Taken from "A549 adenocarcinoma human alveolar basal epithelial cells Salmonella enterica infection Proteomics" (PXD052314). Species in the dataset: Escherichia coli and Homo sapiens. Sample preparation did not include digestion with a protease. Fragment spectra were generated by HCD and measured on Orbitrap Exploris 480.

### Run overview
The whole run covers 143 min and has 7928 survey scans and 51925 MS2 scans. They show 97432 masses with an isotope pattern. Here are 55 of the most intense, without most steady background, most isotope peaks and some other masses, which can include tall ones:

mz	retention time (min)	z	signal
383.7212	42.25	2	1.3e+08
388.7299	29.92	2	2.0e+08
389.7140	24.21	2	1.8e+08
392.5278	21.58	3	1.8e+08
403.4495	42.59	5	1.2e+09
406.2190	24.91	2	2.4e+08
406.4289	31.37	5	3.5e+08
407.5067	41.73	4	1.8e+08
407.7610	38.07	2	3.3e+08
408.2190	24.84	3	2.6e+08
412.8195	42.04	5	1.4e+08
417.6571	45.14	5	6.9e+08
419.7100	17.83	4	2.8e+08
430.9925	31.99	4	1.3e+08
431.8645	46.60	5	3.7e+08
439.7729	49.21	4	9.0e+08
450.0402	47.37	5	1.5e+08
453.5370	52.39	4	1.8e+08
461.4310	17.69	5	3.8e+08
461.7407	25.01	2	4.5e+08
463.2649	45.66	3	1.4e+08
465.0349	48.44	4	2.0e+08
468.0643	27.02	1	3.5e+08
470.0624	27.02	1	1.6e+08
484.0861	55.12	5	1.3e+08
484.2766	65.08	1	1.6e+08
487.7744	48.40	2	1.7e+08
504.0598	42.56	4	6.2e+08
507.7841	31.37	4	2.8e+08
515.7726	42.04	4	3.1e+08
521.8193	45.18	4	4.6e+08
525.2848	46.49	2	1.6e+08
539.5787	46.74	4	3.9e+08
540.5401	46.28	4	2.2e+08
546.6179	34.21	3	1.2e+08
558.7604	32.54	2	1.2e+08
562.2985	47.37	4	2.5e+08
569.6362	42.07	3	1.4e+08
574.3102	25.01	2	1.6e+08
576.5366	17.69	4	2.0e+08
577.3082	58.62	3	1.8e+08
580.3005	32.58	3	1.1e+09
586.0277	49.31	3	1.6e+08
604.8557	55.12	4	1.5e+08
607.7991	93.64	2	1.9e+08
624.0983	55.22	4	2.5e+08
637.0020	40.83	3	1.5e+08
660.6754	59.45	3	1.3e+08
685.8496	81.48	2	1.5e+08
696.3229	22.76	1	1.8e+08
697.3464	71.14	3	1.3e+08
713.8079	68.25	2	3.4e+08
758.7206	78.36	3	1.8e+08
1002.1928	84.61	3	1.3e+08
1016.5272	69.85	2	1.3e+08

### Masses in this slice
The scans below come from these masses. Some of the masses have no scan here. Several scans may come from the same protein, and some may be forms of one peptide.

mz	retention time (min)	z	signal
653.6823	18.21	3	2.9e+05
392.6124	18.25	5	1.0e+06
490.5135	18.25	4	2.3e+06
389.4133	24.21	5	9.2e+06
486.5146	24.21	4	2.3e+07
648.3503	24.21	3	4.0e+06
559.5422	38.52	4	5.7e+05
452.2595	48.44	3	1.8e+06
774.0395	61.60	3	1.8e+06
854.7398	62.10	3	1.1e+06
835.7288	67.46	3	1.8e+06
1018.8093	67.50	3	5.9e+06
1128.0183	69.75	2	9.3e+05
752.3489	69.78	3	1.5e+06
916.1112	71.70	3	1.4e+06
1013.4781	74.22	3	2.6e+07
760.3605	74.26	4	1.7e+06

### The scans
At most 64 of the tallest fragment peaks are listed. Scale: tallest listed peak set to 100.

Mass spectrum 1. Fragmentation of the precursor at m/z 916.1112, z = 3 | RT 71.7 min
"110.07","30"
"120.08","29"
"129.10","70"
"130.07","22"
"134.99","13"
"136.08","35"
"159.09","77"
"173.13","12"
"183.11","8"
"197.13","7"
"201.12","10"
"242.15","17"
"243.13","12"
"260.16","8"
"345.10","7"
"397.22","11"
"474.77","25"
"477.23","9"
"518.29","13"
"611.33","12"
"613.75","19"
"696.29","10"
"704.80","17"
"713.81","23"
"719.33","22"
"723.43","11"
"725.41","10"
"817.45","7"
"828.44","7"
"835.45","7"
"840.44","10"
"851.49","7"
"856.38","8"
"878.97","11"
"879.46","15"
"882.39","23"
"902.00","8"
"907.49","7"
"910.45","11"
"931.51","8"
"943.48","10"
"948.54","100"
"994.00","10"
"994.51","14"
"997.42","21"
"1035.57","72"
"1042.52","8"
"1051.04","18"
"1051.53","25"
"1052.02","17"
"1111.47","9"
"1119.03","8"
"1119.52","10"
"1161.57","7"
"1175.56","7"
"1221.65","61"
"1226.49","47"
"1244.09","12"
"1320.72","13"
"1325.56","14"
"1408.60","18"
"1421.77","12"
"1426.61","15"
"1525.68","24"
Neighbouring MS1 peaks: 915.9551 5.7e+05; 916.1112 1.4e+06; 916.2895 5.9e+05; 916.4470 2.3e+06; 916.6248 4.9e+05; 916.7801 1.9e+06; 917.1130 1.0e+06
Candidate: [+42.0106]-MFRNQYDNDVTVWSPQGRIHQI (confidence 99%)
Annotation:
* 110.07 = imm. H
* 120.08 = imm. F
* 136.08 = imm. Y
* 159.09 = imm. W
* 173.13 = int. VT-CO
* 183.11 = int. VT-H2O
* 201.12 = int. VT
* 242.15 = y2-H2O
* 243.13 = y2-NH3
* 260.16 = y2
* 345.10 = int. DND
* 397.22 = y3
* 474.77 = y8²⁺
* 477.23 = b3
* 518.29 = y9²⁺
* 611.33 = y10²⁺
* 613.75 = b9²⁺
* 704.80 = b11-H2O²⁺
* 713.81 = b11²⁺
* 719.33 = b5
* 723.43 = y6
* 851.49 = y7
* 856.38 = b13²⁺
* 882.39 = b6
* 931.51 = y8-NH3
* 948.54 = y8
* 997.42 = b7
* 1035.57 = y9
* 1111.47 = b8
* 1175.56 = b19²⁺
* 1221.65 = y10
* 1226.49 = b9
* 1244.09 = b20²⁺
* 1320.72 = y11
* 1325.56 = b10
* 1408.60 = b11-H2O
* 1421.77 = y12
* 1426.61 = b11
* 1525.68 = b12

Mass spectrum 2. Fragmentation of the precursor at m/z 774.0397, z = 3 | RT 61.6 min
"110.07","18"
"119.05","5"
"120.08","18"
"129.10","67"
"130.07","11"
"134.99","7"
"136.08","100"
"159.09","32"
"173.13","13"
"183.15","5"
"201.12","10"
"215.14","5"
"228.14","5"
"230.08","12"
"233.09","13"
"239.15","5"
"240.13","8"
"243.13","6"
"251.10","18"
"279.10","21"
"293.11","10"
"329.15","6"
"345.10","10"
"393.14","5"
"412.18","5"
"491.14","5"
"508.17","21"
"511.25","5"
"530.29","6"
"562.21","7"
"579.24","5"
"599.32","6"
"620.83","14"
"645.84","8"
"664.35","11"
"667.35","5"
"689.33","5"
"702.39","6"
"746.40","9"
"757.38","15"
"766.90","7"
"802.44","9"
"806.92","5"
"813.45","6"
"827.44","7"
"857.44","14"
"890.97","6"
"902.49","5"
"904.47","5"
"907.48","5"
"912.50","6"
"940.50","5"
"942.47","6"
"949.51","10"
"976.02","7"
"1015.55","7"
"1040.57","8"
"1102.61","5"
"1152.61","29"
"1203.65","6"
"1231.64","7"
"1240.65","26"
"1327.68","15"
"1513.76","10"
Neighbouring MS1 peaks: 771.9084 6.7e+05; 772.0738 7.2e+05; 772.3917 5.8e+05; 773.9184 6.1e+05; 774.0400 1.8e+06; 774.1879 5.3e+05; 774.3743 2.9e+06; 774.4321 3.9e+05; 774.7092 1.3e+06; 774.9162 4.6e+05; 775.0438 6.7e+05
Candidate: YDNDVTVWSPQGRIHQIEY (confidence 99%)
Annotation:
* 110.07 = imm. H
* 136.08 = imm. Y
* 159.09 = imm. W
* 173.13 = int. VT-CO
* 201.12 = int. VT
* 215.14 = int. IE-CO
* 230.08 = int. DN
* 243.13 = int. IE
* 251.10 = a2
* 279.10 = b2
* 293.11 = y2-H2O
* 329.15 = int. NDV
* 345.10 = int. DND
* 393.14 = b3
* 491.14 = b4-NH3
* 508.17 = b4
* 620.83 = y10²⁺
* 664.35 = y11²⁺
* 689.33 = y5
* 757.38 = y12²⁺
* 806.92 = y13²⁺
* 857.44 = y14²⁺
* 940.50 = y7-H2O
* 1240.65 = y10
* 1327.68 = y11
* 1513.76 = y12

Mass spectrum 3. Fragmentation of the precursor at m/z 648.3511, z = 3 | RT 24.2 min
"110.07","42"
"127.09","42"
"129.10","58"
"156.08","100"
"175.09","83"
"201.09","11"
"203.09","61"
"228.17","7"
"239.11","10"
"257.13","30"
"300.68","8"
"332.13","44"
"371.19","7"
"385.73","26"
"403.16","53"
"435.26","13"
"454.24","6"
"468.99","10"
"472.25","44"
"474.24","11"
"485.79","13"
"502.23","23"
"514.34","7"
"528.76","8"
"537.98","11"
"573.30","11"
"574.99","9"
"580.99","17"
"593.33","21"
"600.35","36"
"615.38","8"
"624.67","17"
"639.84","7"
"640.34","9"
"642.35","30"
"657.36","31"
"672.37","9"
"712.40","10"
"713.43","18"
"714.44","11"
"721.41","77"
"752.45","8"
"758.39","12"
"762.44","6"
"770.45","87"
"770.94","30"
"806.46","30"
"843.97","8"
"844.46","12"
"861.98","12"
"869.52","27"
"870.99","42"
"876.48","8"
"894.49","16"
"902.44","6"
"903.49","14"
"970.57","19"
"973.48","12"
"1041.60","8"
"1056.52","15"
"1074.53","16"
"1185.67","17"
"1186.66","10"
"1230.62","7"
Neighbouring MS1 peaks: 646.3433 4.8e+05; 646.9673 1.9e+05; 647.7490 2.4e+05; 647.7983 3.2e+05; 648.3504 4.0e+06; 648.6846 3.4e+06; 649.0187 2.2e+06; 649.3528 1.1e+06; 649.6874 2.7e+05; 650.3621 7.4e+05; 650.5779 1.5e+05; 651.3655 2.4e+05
Candidate: AMEAVKQGSATVGLKSKTH (confidence 99%)
Annotation:
* 110.07 = imm. H
* 156.08 = y1
* 175.09 = a2
* 201.09 = int. EA
* 203.09 = b2
* 228.17 = int. VK
* 239.11 = y2-H2O
* 257.13 = y2
* 300.68 = y5²⁺
* 332.13 = b3
* 385.73 = y7²⁺
* 403.16 = b4
* 435.26 = y8²⁺
* 454.24 = y4-H2O
* 472.25 = y4
* 474.24 = a5
* 485.79 = y9²⁺
* 502.23 = b5
* 528.76 = b11-H2O²⁺
* 537.98 = y16³⁺
* 580.99 = y17³⁺
* 593.33 = y12²⁺
* 600.35 = y5
* 624.67 = y18³⁺
* 642.35 = p-H2O³⁺
* 657.36 = y13²⁺
* 712.40 = y14-H2O²⁺
* 713.43 = y6
* 721.41 = y14²⁺
* 752.45 = y7-H2O
* 758.39 = b7
* 770.45 = y7
* 770.94 = y15²⁺
* 806.46 = y16²⁺
* 843.97 = b17²⁺
* 844.46 = b17²⁺ 13C
* 861.98 = y17-H2O²⁺
* 869.52 = y8
* 870.99 = y17²⁺
* 894.49 = b18²⁺
* 902.44 = b9
* 970.57 = y9
* 973.48 = b10
* 1041.60 = y10
* 1056.52 = b11-H2O
* 1074.53 = b11
* 1230.62 = b13

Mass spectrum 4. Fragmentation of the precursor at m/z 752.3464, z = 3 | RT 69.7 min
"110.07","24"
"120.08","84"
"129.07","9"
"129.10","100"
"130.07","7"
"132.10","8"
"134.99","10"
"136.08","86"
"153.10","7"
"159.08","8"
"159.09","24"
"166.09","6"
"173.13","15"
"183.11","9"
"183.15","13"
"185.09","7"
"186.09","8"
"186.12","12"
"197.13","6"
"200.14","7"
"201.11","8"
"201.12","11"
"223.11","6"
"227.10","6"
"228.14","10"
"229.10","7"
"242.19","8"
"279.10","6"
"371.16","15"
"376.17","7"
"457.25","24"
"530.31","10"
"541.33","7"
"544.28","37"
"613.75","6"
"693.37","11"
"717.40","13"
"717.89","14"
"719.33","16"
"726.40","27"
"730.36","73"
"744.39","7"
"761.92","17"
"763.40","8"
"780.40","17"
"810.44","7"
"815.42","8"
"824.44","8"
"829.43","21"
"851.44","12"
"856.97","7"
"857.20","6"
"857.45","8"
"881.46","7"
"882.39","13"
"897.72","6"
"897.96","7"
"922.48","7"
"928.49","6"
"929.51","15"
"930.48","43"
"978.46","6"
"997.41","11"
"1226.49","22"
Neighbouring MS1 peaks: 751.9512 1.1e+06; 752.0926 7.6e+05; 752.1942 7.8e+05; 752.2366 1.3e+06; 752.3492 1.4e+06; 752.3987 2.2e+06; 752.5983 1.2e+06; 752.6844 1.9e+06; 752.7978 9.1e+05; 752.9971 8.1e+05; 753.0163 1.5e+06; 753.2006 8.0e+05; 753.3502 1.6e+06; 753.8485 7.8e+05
Against scan 1, this peptide measures about 491.29 Da lighter. The peaks in common include that scan's b5, b6, b7, b9 and b9²⁺. Moved by the same mass: scan 1's y8 to 457.25 (y4 here), y9 to 544.28 (y5 here), y10 to 730.36 (y6 here), y11 to 829.43 (y7 here), y12 to 930.48 (y8 here).
Candidate: [+42.0106]-MFRNQYDNDVTVWSPQGR (confidence 99%)
Annotation:
* 120.08 = imm. F
* 136.08 = imm. Y
* 159.09 = imm. W
* 173.13 = int. VT-CO
* 183.11 = int. VT-H2O
* 185.09 = int. SP
* 186.09 = int. QG
* 201.12 = int. VT
* 279.10 = int. YD
* 457.25 = y4
* 544.28 = y5
* 613.75 = b9²⁺
* 719.33 = b5
* 730.36 = y6
* 829.43 = y7
* 882.39 = b6
* 930.48 = y8
* 997.41 = b7
* 1226.49 = b9

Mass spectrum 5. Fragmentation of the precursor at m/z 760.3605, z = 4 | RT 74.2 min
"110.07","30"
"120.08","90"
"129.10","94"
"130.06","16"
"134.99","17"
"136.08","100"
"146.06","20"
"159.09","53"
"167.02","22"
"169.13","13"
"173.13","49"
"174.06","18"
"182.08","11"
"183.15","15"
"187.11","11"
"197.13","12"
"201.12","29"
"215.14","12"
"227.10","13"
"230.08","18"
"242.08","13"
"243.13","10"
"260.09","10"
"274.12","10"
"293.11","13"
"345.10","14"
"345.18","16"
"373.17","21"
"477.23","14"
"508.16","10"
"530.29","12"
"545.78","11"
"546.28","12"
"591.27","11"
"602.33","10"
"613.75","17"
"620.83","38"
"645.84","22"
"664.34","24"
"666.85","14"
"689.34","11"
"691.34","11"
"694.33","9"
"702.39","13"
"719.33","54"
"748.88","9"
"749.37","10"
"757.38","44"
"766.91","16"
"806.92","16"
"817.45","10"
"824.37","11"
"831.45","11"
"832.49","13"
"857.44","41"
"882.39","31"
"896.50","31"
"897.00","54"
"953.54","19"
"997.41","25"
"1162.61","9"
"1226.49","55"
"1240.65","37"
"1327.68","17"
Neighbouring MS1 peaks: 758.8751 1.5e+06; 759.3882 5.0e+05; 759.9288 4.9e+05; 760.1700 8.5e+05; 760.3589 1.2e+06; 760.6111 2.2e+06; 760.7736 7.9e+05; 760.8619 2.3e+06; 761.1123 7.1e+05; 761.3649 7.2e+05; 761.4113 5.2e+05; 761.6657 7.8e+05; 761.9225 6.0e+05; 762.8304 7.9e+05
Compared with scan 1, this peptide measures about 292.10 Da heavier. Recurring here: scan 1's b3, b5, b6, b9 and b9²⁺. Shifted by that mass, divided by the ion's charge: that scan's y8 to 1240.65 (y10 here), y8²⁺ to 620.83 (y10²⁺ here), y9 to 1327.68 (y11 here), y9²⁺ to 664.34 (y11²⁺ here), y10²⁺ to 757.38 (y12²⁺ here).
Candidate: [+42.0106]-MFRNQYDNDVTVWSPQGRIHQIEY (confidence 99%)
Annotation:
* 110.07 = imm. H
* 120.08 = imm. F
* 136.08 = imm. Y
* 146.06 = a1
* 159.09 = imm. W
* 173.13 = int. VT-CO
* 174.06 = b1
* 182.08 = y1
* 201.12 = int. VT
* 215.14 = int. IE-CO
* 230.08 = int. DN
* 243.13 = int. IE
* 274.12 = int. WS
* 293.11 = y2-H2O
* 477.23 = b3
* 546.28 = int. FRNQ
* 591.27 = b4
* 613.75 = b9²⁺
* 620.83 = y10²⁺
* 664.34 = y11²⁺
* 691.34 = a5
* 719.33 = b5
* 757.38 = y12²⁺
* 806.92 = y13²⁺
* 857.44 = y14²⁺
* 882.39 = b6
* 1226.49 = b9
* 1240.65 = y10
* 1327.68 = y11

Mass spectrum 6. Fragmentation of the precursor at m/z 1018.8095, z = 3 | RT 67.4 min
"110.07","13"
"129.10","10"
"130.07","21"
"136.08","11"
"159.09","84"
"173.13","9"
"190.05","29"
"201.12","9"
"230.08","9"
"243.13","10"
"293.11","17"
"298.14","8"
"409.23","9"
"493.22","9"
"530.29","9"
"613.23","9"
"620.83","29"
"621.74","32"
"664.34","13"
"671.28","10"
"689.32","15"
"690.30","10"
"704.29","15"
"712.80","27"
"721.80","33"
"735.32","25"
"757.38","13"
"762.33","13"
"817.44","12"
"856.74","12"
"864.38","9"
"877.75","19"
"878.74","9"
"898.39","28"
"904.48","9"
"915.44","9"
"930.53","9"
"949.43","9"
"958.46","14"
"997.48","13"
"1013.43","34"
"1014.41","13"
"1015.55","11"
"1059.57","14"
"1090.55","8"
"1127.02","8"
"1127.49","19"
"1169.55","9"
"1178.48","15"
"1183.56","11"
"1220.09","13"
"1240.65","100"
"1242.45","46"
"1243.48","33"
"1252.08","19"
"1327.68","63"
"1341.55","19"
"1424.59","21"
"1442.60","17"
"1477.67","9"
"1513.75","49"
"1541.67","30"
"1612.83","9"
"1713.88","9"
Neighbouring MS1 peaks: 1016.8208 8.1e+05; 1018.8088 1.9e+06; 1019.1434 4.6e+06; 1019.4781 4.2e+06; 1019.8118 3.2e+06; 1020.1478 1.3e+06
Compared with scan 5, this peptide measures about 15.99 Da heavier. Recurring here: that scan's y10, y10²⁺, y11, y11²⁺ and y12²⁺. Moved by the same mass, divided by the ion's charge: that scan's b1 to 190.05, b3 to 493.22, b5 to 735.32, b6 to 898.39, b9²⁺ to 621.74.
Candidate: [+42.0106]-M[+15.9949]FRNQYDNDVTVWSPQGRIHQIEY (confidence 99%)
Annotation:
* 110.07 = imm. H
* 136.08 = imm. Y
* 159.09 = imm. W
* 173.13 = int. VT-CO
* 190.05 = b1
* 201.12 = int. VT
* 230.08 = int. DN
* 243.13 = int. IE
* 293.11 = y2-H2O
* 493.22 = b3
* 613.23 = b9-NH3²⁺
* 620.83 = y10²⁺
* 621.74 = b9²⁺
* 664.34 = y11²⁺
* 671.28 = b10²⁺
* 689.32 = y5
* 712.80 = b11-H2O²⁺
* 721.80 = b11²⁺
* 735.32 = b5
* 757.38 = y12²⁺
* 762.33 = b12-H2O²⁺
* 864.38 = b13²⁺
* 898.39 = b6
* 997.48 = p-CH4SO³⁺
* 1127.02 = b18²⁺
* 1178.48 = b9-CH4SO
* 1183.56 = b19²⁺
* 1240.65 = y10
* 1252.08 = b20²⁺
* 1327.68 = y11
* 1341.55 = b10
* 1424.59 = b11-H2O
* 1442.60 = b11
* 1477.67 = b12-CH4SO
* 1513.75 = y12
* 1541.67 = b12
* 1612.83 = y13
* 1713.88 = y14

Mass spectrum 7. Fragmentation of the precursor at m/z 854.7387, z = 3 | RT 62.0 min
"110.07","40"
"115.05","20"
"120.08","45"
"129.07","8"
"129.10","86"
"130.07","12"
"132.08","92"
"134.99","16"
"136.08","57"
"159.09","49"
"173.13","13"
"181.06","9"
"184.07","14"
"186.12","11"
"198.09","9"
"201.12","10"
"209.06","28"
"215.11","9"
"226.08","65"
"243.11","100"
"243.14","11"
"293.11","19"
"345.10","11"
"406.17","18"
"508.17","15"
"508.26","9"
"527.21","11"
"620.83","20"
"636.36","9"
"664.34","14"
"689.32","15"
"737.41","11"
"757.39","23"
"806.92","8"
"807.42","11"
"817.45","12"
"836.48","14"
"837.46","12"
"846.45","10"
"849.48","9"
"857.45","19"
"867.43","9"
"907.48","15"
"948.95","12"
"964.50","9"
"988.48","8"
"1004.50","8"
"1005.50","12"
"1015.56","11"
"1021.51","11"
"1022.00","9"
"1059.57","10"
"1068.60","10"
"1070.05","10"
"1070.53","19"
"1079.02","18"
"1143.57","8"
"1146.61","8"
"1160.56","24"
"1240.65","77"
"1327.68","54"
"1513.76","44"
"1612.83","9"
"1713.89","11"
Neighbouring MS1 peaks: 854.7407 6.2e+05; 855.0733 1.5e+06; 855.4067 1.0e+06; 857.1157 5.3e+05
Relative to scan 2, the neutral mass is about 242.10 Da heavier. The peaks in common include that scan's y10, y10²⁺, y11, y11²⁺, y12, y12²⁺, y13²⁺ and y14²⁺.
Candidate: NQYDNDVTVWSPQGRIHQIEY (confidence 99%)
Annotation:
* 110.07 = imm. H
* 136.08 = imm. Y
* 159.09 = imm. W
* 173.13 = int. VT-CO
* 201.12 = int. VT
* 215.11 = a2
* 226.08 = b2-NH3
* 243.11 = b2
* 243.14 = int. IE
* 293.11 = y2-H2O
* 406.17 = b3
* 508.17 = int. YDND
* 508.26 = y8²⁺
* 620.83 = y10²⁺
* 664.34 = y11²⁺
* 689.32 = y5
* 757.39 = y12²⁺
* 806.92 = y13²⁺
* 807.42 = y13²⁺ 13C
* 857.45 = y14²⁺
* 964.50 = y16²⁺
* 1021.51 = y17²⁺
* 1070.53 = y18-NH3²⁺
* 1079.02 = y18²⁺
* 1160.56 = y19²⁺
* 1240.65 = y10
* 1327.68 = y11
* 1513.76 = y12
* 1612.83 = y13
* 1713.89 = y14

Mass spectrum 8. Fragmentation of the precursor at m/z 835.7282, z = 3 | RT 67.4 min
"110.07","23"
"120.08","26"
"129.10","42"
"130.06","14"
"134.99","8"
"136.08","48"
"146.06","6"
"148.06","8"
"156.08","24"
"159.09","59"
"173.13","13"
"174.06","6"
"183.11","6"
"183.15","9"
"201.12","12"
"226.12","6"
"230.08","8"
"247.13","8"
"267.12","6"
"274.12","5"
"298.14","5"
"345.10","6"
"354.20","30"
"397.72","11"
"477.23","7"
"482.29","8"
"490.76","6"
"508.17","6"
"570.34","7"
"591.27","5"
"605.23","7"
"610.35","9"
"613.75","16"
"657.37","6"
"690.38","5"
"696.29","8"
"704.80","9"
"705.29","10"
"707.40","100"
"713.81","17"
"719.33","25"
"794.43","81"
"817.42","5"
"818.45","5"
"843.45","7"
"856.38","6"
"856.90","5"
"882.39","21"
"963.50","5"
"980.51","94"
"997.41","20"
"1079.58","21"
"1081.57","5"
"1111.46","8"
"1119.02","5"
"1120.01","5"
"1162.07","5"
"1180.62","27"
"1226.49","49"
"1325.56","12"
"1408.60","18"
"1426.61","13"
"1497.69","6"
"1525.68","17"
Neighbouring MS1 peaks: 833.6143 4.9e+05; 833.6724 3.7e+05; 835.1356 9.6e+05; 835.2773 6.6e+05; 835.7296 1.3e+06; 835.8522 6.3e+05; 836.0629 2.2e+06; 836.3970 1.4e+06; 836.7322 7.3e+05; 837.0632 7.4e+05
Against scan 1, the neutral mass is about 241.15 Da lighter. Recurring here: that scan's b8, b9, b9²⁺, b10, b11, b11²⁺, b12 and b13²⁺. Shifted by that mass, divided by the ion's charge: scan 1's y3 to 156.08 (y1 here), y7 to 610.35 (y5 here), y8 to 707.40 (y6 here), y8²⁺ to 354.20 (y6²⁺ here), y9 to 794.43 (y7 here).
Candidate: [+42.0106]-MFRNQYDNDVTVWSPQGRIH (confidence 99%)
Annotation:
* 110.07 = imm. H
* 120.08 = imm. F
* 136.08 = imm. Y
* 146.06 = a1
* 156.08 = y1
* 159.09 = imm. W
* 173.13 = int. VT-CO
* 174.06 = b1
* 183.11 = int. VT-H2O
* 201.12 = int. VT
* 226.12 = int. PQ
* 230.08 = int. DN
* 274.12 = int. WS
* 345.10 = int. DND
* 354.20 = y6²⁺
* 397.72 = y7²⁺
* 477.23 = b3
* 490.76 = y8²⁺
* 508.17 = int. YDND
* 591.27 = b4
* 605.23 = b9-NH3²⁺
* 610.35 = y5
* 613.75 = b9²⁺
* 704.80 = b11-H2O²⁺
* 705.29 = b11-NH3²⁺
* 707.40 = y6
* 713.81 = b11²⁺
* 719.33 = b5
* 794.43 = y7
* 856.38 = b13²⁺
* 882.39 = b6
* 980.51 = y8
* 997.41 = b7
* 1079.58 = y9
* 1111.46 = b8
* 1119.02 = b18²⁺
* 1180.62 = y10
* 1226.49 = b9
* 1325.56 = b10
* 1408.60 = b11-H2O
* 1426.61 = b11
* 1497.69 = a12
* 1525.68 = b12

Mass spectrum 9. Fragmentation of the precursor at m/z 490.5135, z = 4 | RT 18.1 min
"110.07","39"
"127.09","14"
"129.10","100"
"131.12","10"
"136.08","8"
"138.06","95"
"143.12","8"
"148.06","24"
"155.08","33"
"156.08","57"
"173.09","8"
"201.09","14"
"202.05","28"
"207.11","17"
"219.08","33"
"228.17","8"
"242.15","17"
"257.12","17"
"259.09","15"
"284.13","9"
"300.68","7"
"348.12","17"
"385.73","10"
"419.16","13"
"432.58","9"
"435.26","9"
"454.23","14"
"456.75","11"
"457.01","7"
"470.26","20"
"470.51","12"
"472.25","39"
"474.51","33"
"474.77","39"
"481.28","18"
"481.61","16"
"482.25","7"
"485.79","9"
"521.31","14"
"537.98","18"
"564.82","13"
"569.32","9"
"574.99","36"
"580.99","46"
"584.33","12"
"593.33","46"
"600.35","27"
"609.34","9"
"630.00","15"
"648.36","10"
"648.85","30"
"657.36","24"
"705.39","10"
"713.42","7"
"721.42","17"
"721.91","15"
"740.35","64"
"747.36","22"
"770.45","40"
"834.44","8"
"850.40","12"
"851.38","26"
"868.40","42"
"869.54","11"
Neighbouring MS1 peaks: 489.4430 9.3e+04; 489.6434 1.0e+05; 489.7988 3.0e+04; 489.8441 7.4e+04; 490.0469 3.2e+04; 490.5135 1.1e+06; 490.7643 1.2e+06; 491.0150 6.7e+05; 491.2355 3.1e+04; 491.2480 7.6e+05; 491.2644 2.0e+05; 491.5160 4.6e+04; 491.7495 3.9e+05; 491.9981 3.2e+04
Relative to scan 3, this peptide measures about 15.99 Da heavier. The peaks in common include that scan's y7, y7²⁺, y8²⁺, y9²⁺, y12²⁺, y13²⁺, y16³⁺ and y17³⁺. Moved by the same mass, divided by the ion's charge: scan 3's b2 to 219.08, b3 to 348.12, b4 to 419.16, y18³⁺ to 630.00.
Candidate: AM[+15.9949]EAVKQGSATVGLKSKTH (confidence 99%)
Annotation:
* 110.07 = imm. H
* 155.08 = b2-CH4SO
* 156.08 = y1
* 173.09 = int. AT
* 201.09 = int. EA
* 219.08 = b2
* 228.17 = int. VK
* 257.12 = y2
* 284.13 = b3-CH4SO
* 300.68 = y5²⁺
* 348.12 = b3
* 385.73 = y7²⁺
* 419.16 = b4
* 435.26 = y8²⁺
* 454.23 = b5-CH4SO
* 472.25 = y4
* 474.51 = p-CH4SO⁴⁺
* 474.77 = p-CH4SO⁴⁺ 13C
* 481.28 = y14³⁺
* 485.79 = y9²⁺
* 521.31 = y10²⁺
* 537.98 = y16³⁺
* 564.82 = y11²⁺
* 580.99 = y17³⁺
* 584.33 = y12-H2O²⁺
* 593.33 = y12²⁺
* 600.35 = y5
* 630.00 = y18³⁺
* 648.36 = y13-H2O²⁺
* 648.85 = y13-NH3²⁺
* 657.36 = y13²⁺
* 770.45 = y7

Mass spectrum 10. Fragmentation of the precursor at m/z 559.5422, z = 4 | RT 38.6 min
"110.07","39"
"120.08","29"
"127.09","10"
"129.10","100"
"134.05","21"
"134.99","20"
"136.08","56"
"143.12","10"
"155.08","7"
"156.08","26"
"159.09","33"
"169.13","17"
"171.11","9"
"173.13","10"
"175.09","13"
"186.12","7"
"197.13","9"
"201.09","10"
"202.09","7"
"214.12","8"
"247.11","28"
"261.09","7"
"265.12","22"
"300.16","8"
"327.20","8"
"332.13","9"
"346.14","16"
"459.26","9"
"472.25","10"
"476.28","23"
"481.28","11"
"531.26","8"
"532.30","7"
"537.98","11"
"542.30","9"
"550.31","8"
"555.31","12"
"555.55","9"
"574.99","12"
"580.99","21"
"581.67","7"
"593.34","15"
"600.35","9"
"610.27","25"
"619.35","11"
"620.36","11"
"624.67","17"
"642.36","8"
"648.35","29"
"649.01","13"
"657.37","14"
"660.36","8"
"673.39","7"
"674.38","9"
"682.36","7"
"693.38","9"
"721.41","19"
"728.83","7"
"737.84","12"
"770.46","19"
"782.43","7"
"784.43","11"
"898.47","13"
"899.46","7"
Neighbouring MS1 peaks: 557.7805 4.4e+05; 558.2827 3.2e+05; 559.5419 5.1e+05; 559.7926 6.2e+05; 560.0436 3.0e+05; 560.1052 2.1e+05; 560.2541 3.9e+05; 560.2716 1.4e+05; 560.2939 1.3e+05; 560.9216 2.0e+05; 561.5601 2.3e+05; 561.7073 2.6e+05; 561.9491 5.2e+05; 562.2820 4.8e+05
Compared with scan 3, the neutral mass is about 292.11 Da heavier. Recurring here: scan 3's y5, y7, y12²⁺, y13²⁺, y14²⁺, y16³⁺, y17³⁺ and y18³⁺.
Candidate: EYAMEAVKQGSATVGLKSKTH (confidence 99%)
Annotation:
* 110.07 = imm. H
* 136.08 = imm. Y
* 156.08 = y1
* 265.12 = a2
* 300.16 = int. EAV
* 332.13 = int. AME
* 346.14 = b3-H2O
* 472.25 = y4
* 481.28 = y14³⁺
* 537.98 = y16³⁺
* 580.99 = y17³⁺
* 593.34 = y12²⁺
* 600.35 = y5
* 624.67 = y18³⁺
* 648.35 = y19³⁺
* 657.37 = y13²⁺
* 660.36 = b19³⁺
* 721.41 = y14²⁺
* 770.46 = y7

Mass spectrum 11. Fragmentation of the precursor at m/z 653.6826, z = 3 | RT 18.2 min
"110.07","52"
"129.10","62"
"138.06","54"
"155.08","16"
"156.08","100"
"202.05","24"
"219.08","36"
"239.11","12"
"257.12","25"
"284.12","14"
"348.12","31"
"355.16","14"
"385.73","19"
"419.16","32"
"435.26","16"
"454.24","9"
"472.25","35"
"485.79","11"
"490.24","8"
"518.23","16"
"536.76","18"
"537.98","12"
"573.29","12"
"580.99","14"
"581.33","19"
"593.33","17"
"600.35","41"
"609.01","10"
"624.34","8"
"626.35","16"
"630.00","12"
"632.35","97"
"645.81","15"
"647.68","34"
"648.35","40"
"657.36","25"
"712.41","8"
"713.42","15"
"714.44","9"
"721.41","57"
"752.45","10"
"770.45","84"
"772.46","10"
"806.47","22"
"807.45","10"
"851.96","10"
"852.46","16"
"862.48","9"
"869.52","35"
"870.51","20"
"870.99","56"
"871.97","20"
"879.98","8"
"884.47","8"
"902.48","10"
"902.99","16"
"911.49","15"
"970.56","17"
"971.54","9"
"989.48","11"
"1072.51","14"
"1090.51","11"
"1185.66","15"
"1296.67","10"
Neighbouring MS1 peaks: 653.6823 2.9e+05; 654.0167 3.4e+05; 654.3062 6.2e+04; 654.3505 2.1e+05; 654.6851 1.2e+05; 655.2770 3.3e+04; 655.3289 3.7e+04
Same neutral mass as scan 9, in a different charge state and at about the same time. Recurring here: that scan's y7²⁺, y8²⁺, y9²⁺, y12²⁺, y13²⁺, y16³⁺, y17³⁺ and y18³⁺.
Candidate: AM[+15.9949]EAVKQGSATVGLKSKTH (confidence 99%)
Annotation:
* 110.07 = imm. H
* 155.08 = b2-CH4SO
* 156.08 = y1
* 219.08 = b2
* 239.11 = y2-H2O
* 257.12 = y2
* 284.12 = b3-CH4SO
* 348.12 = b3
* 355.16 = b4-CH4SO
* 385.73 = y7²⁺
* 419.16 = b4
* 435.26 = y8²⁺
* 454.24 = y4-H2O
* 472.25 = y4
* 485.79 = y9²⁺
* 490.24 = a5
* 518.23 = b5
* 536.76 = b11-H2O²⁺
* 537.98 = y16³⁺
* 580.99 = y17³⁺
* 593.33 = y12²⁺
* 600.35 = y5
* 630.00 = y18³⁺
* 632.35 = p-CH4SO³⁺
* 647.68 = p-H2O³⁺
* 648.35 = y13-H2O²⁺
* 657.36 = y13²⁺
* 712.41 = y14-H2O²⁺
* 713.42 = y6
* 721.41 = y14²⁺
* 752.45 = y7-H2O
* 770.45 = y7
* 806.47 = y16²⁺
* 851.96 = b17²⁺
* 852.46 = b17²⁺ 13C
* 862.48 = y17-NH3²⁺
* 869.52 = y8
* 870.99 = y17²⁺
* 902.48 = b18²⁺
* 902.99 = b18²⁺ 13C
* 970.56 = y9
* 989.48 = b10
* 1072.51 = b11-H2O
* 1090.51 = b11
* 1185.66 = y12
* 1296.67 = y13-NH3

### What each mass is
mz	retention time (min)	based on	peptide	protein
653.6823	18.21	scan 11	AM[+15.9949]EAVKQGSATVGLKSKTH	PSMA1
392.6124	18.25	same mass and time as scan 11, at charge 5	AM[+15.9949]EAVKQGSATVGLKSKTH	PSMA1
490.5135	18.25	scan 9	AM[+15.9949]EAVKQGSATVGLKSKTH	PSMA1
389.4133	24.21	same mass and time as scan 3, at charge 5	AMEAVKQGSATVGLKSKTH	PSMA1
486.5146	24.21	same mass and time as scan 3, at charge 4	AMEAVKQGSATVGLKSKTH	PSMA1
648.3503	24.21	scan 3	AMEAVKQGSATVGLKSKTH	PSMA1
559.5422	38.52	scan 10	EYAMEAVKQGSATVGLKSKTH	PSMA1
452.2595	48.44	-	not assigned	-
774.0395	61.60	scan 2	YDNDVTVWSPQGRIHQIEY	PSMA1
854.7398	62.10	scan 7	NQYDNDVTVWSPQGRIHQIEY	PSMA1
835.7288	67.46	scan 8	[+42.0106]-MFRNQYDNDVTVWSPQGRIH	PSMA1
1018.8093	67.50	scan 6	[+42.0106]-M[+15.9949]FRNQYDNDVTVWSPQGRIHQIEY	PSMA1
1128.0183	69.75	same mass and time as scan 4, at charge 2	[+42.0106]-MFRNQYDNDVTVWSPQGR	PSMA1
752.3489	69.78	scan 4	[+42.0106]-MFRNQYDNDVTVWSPQGR	PSMA1
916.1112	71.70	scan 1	[+42.0106]-MFRNQYDNDVTVWSPQGRIHQI	PSMA1
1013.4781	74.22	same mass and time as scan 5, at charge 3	[+42.0106]-MFRNQYDNDVTVWSPQGRIHQIEY	PSMA1
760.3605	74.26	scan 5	[+42.0106]-MFRNQYDNDVTVWSPQGRIHQIEY	PSMA1

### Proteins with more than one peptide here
- Scans 1, 2, 3, 4, 5, 6, 7, 8, 9, 10 and 11: 8 peptides of Proteasome subunit alpha type-1 (PSMA1, P25786). These scans cover residues 1-43 of its 263 residues.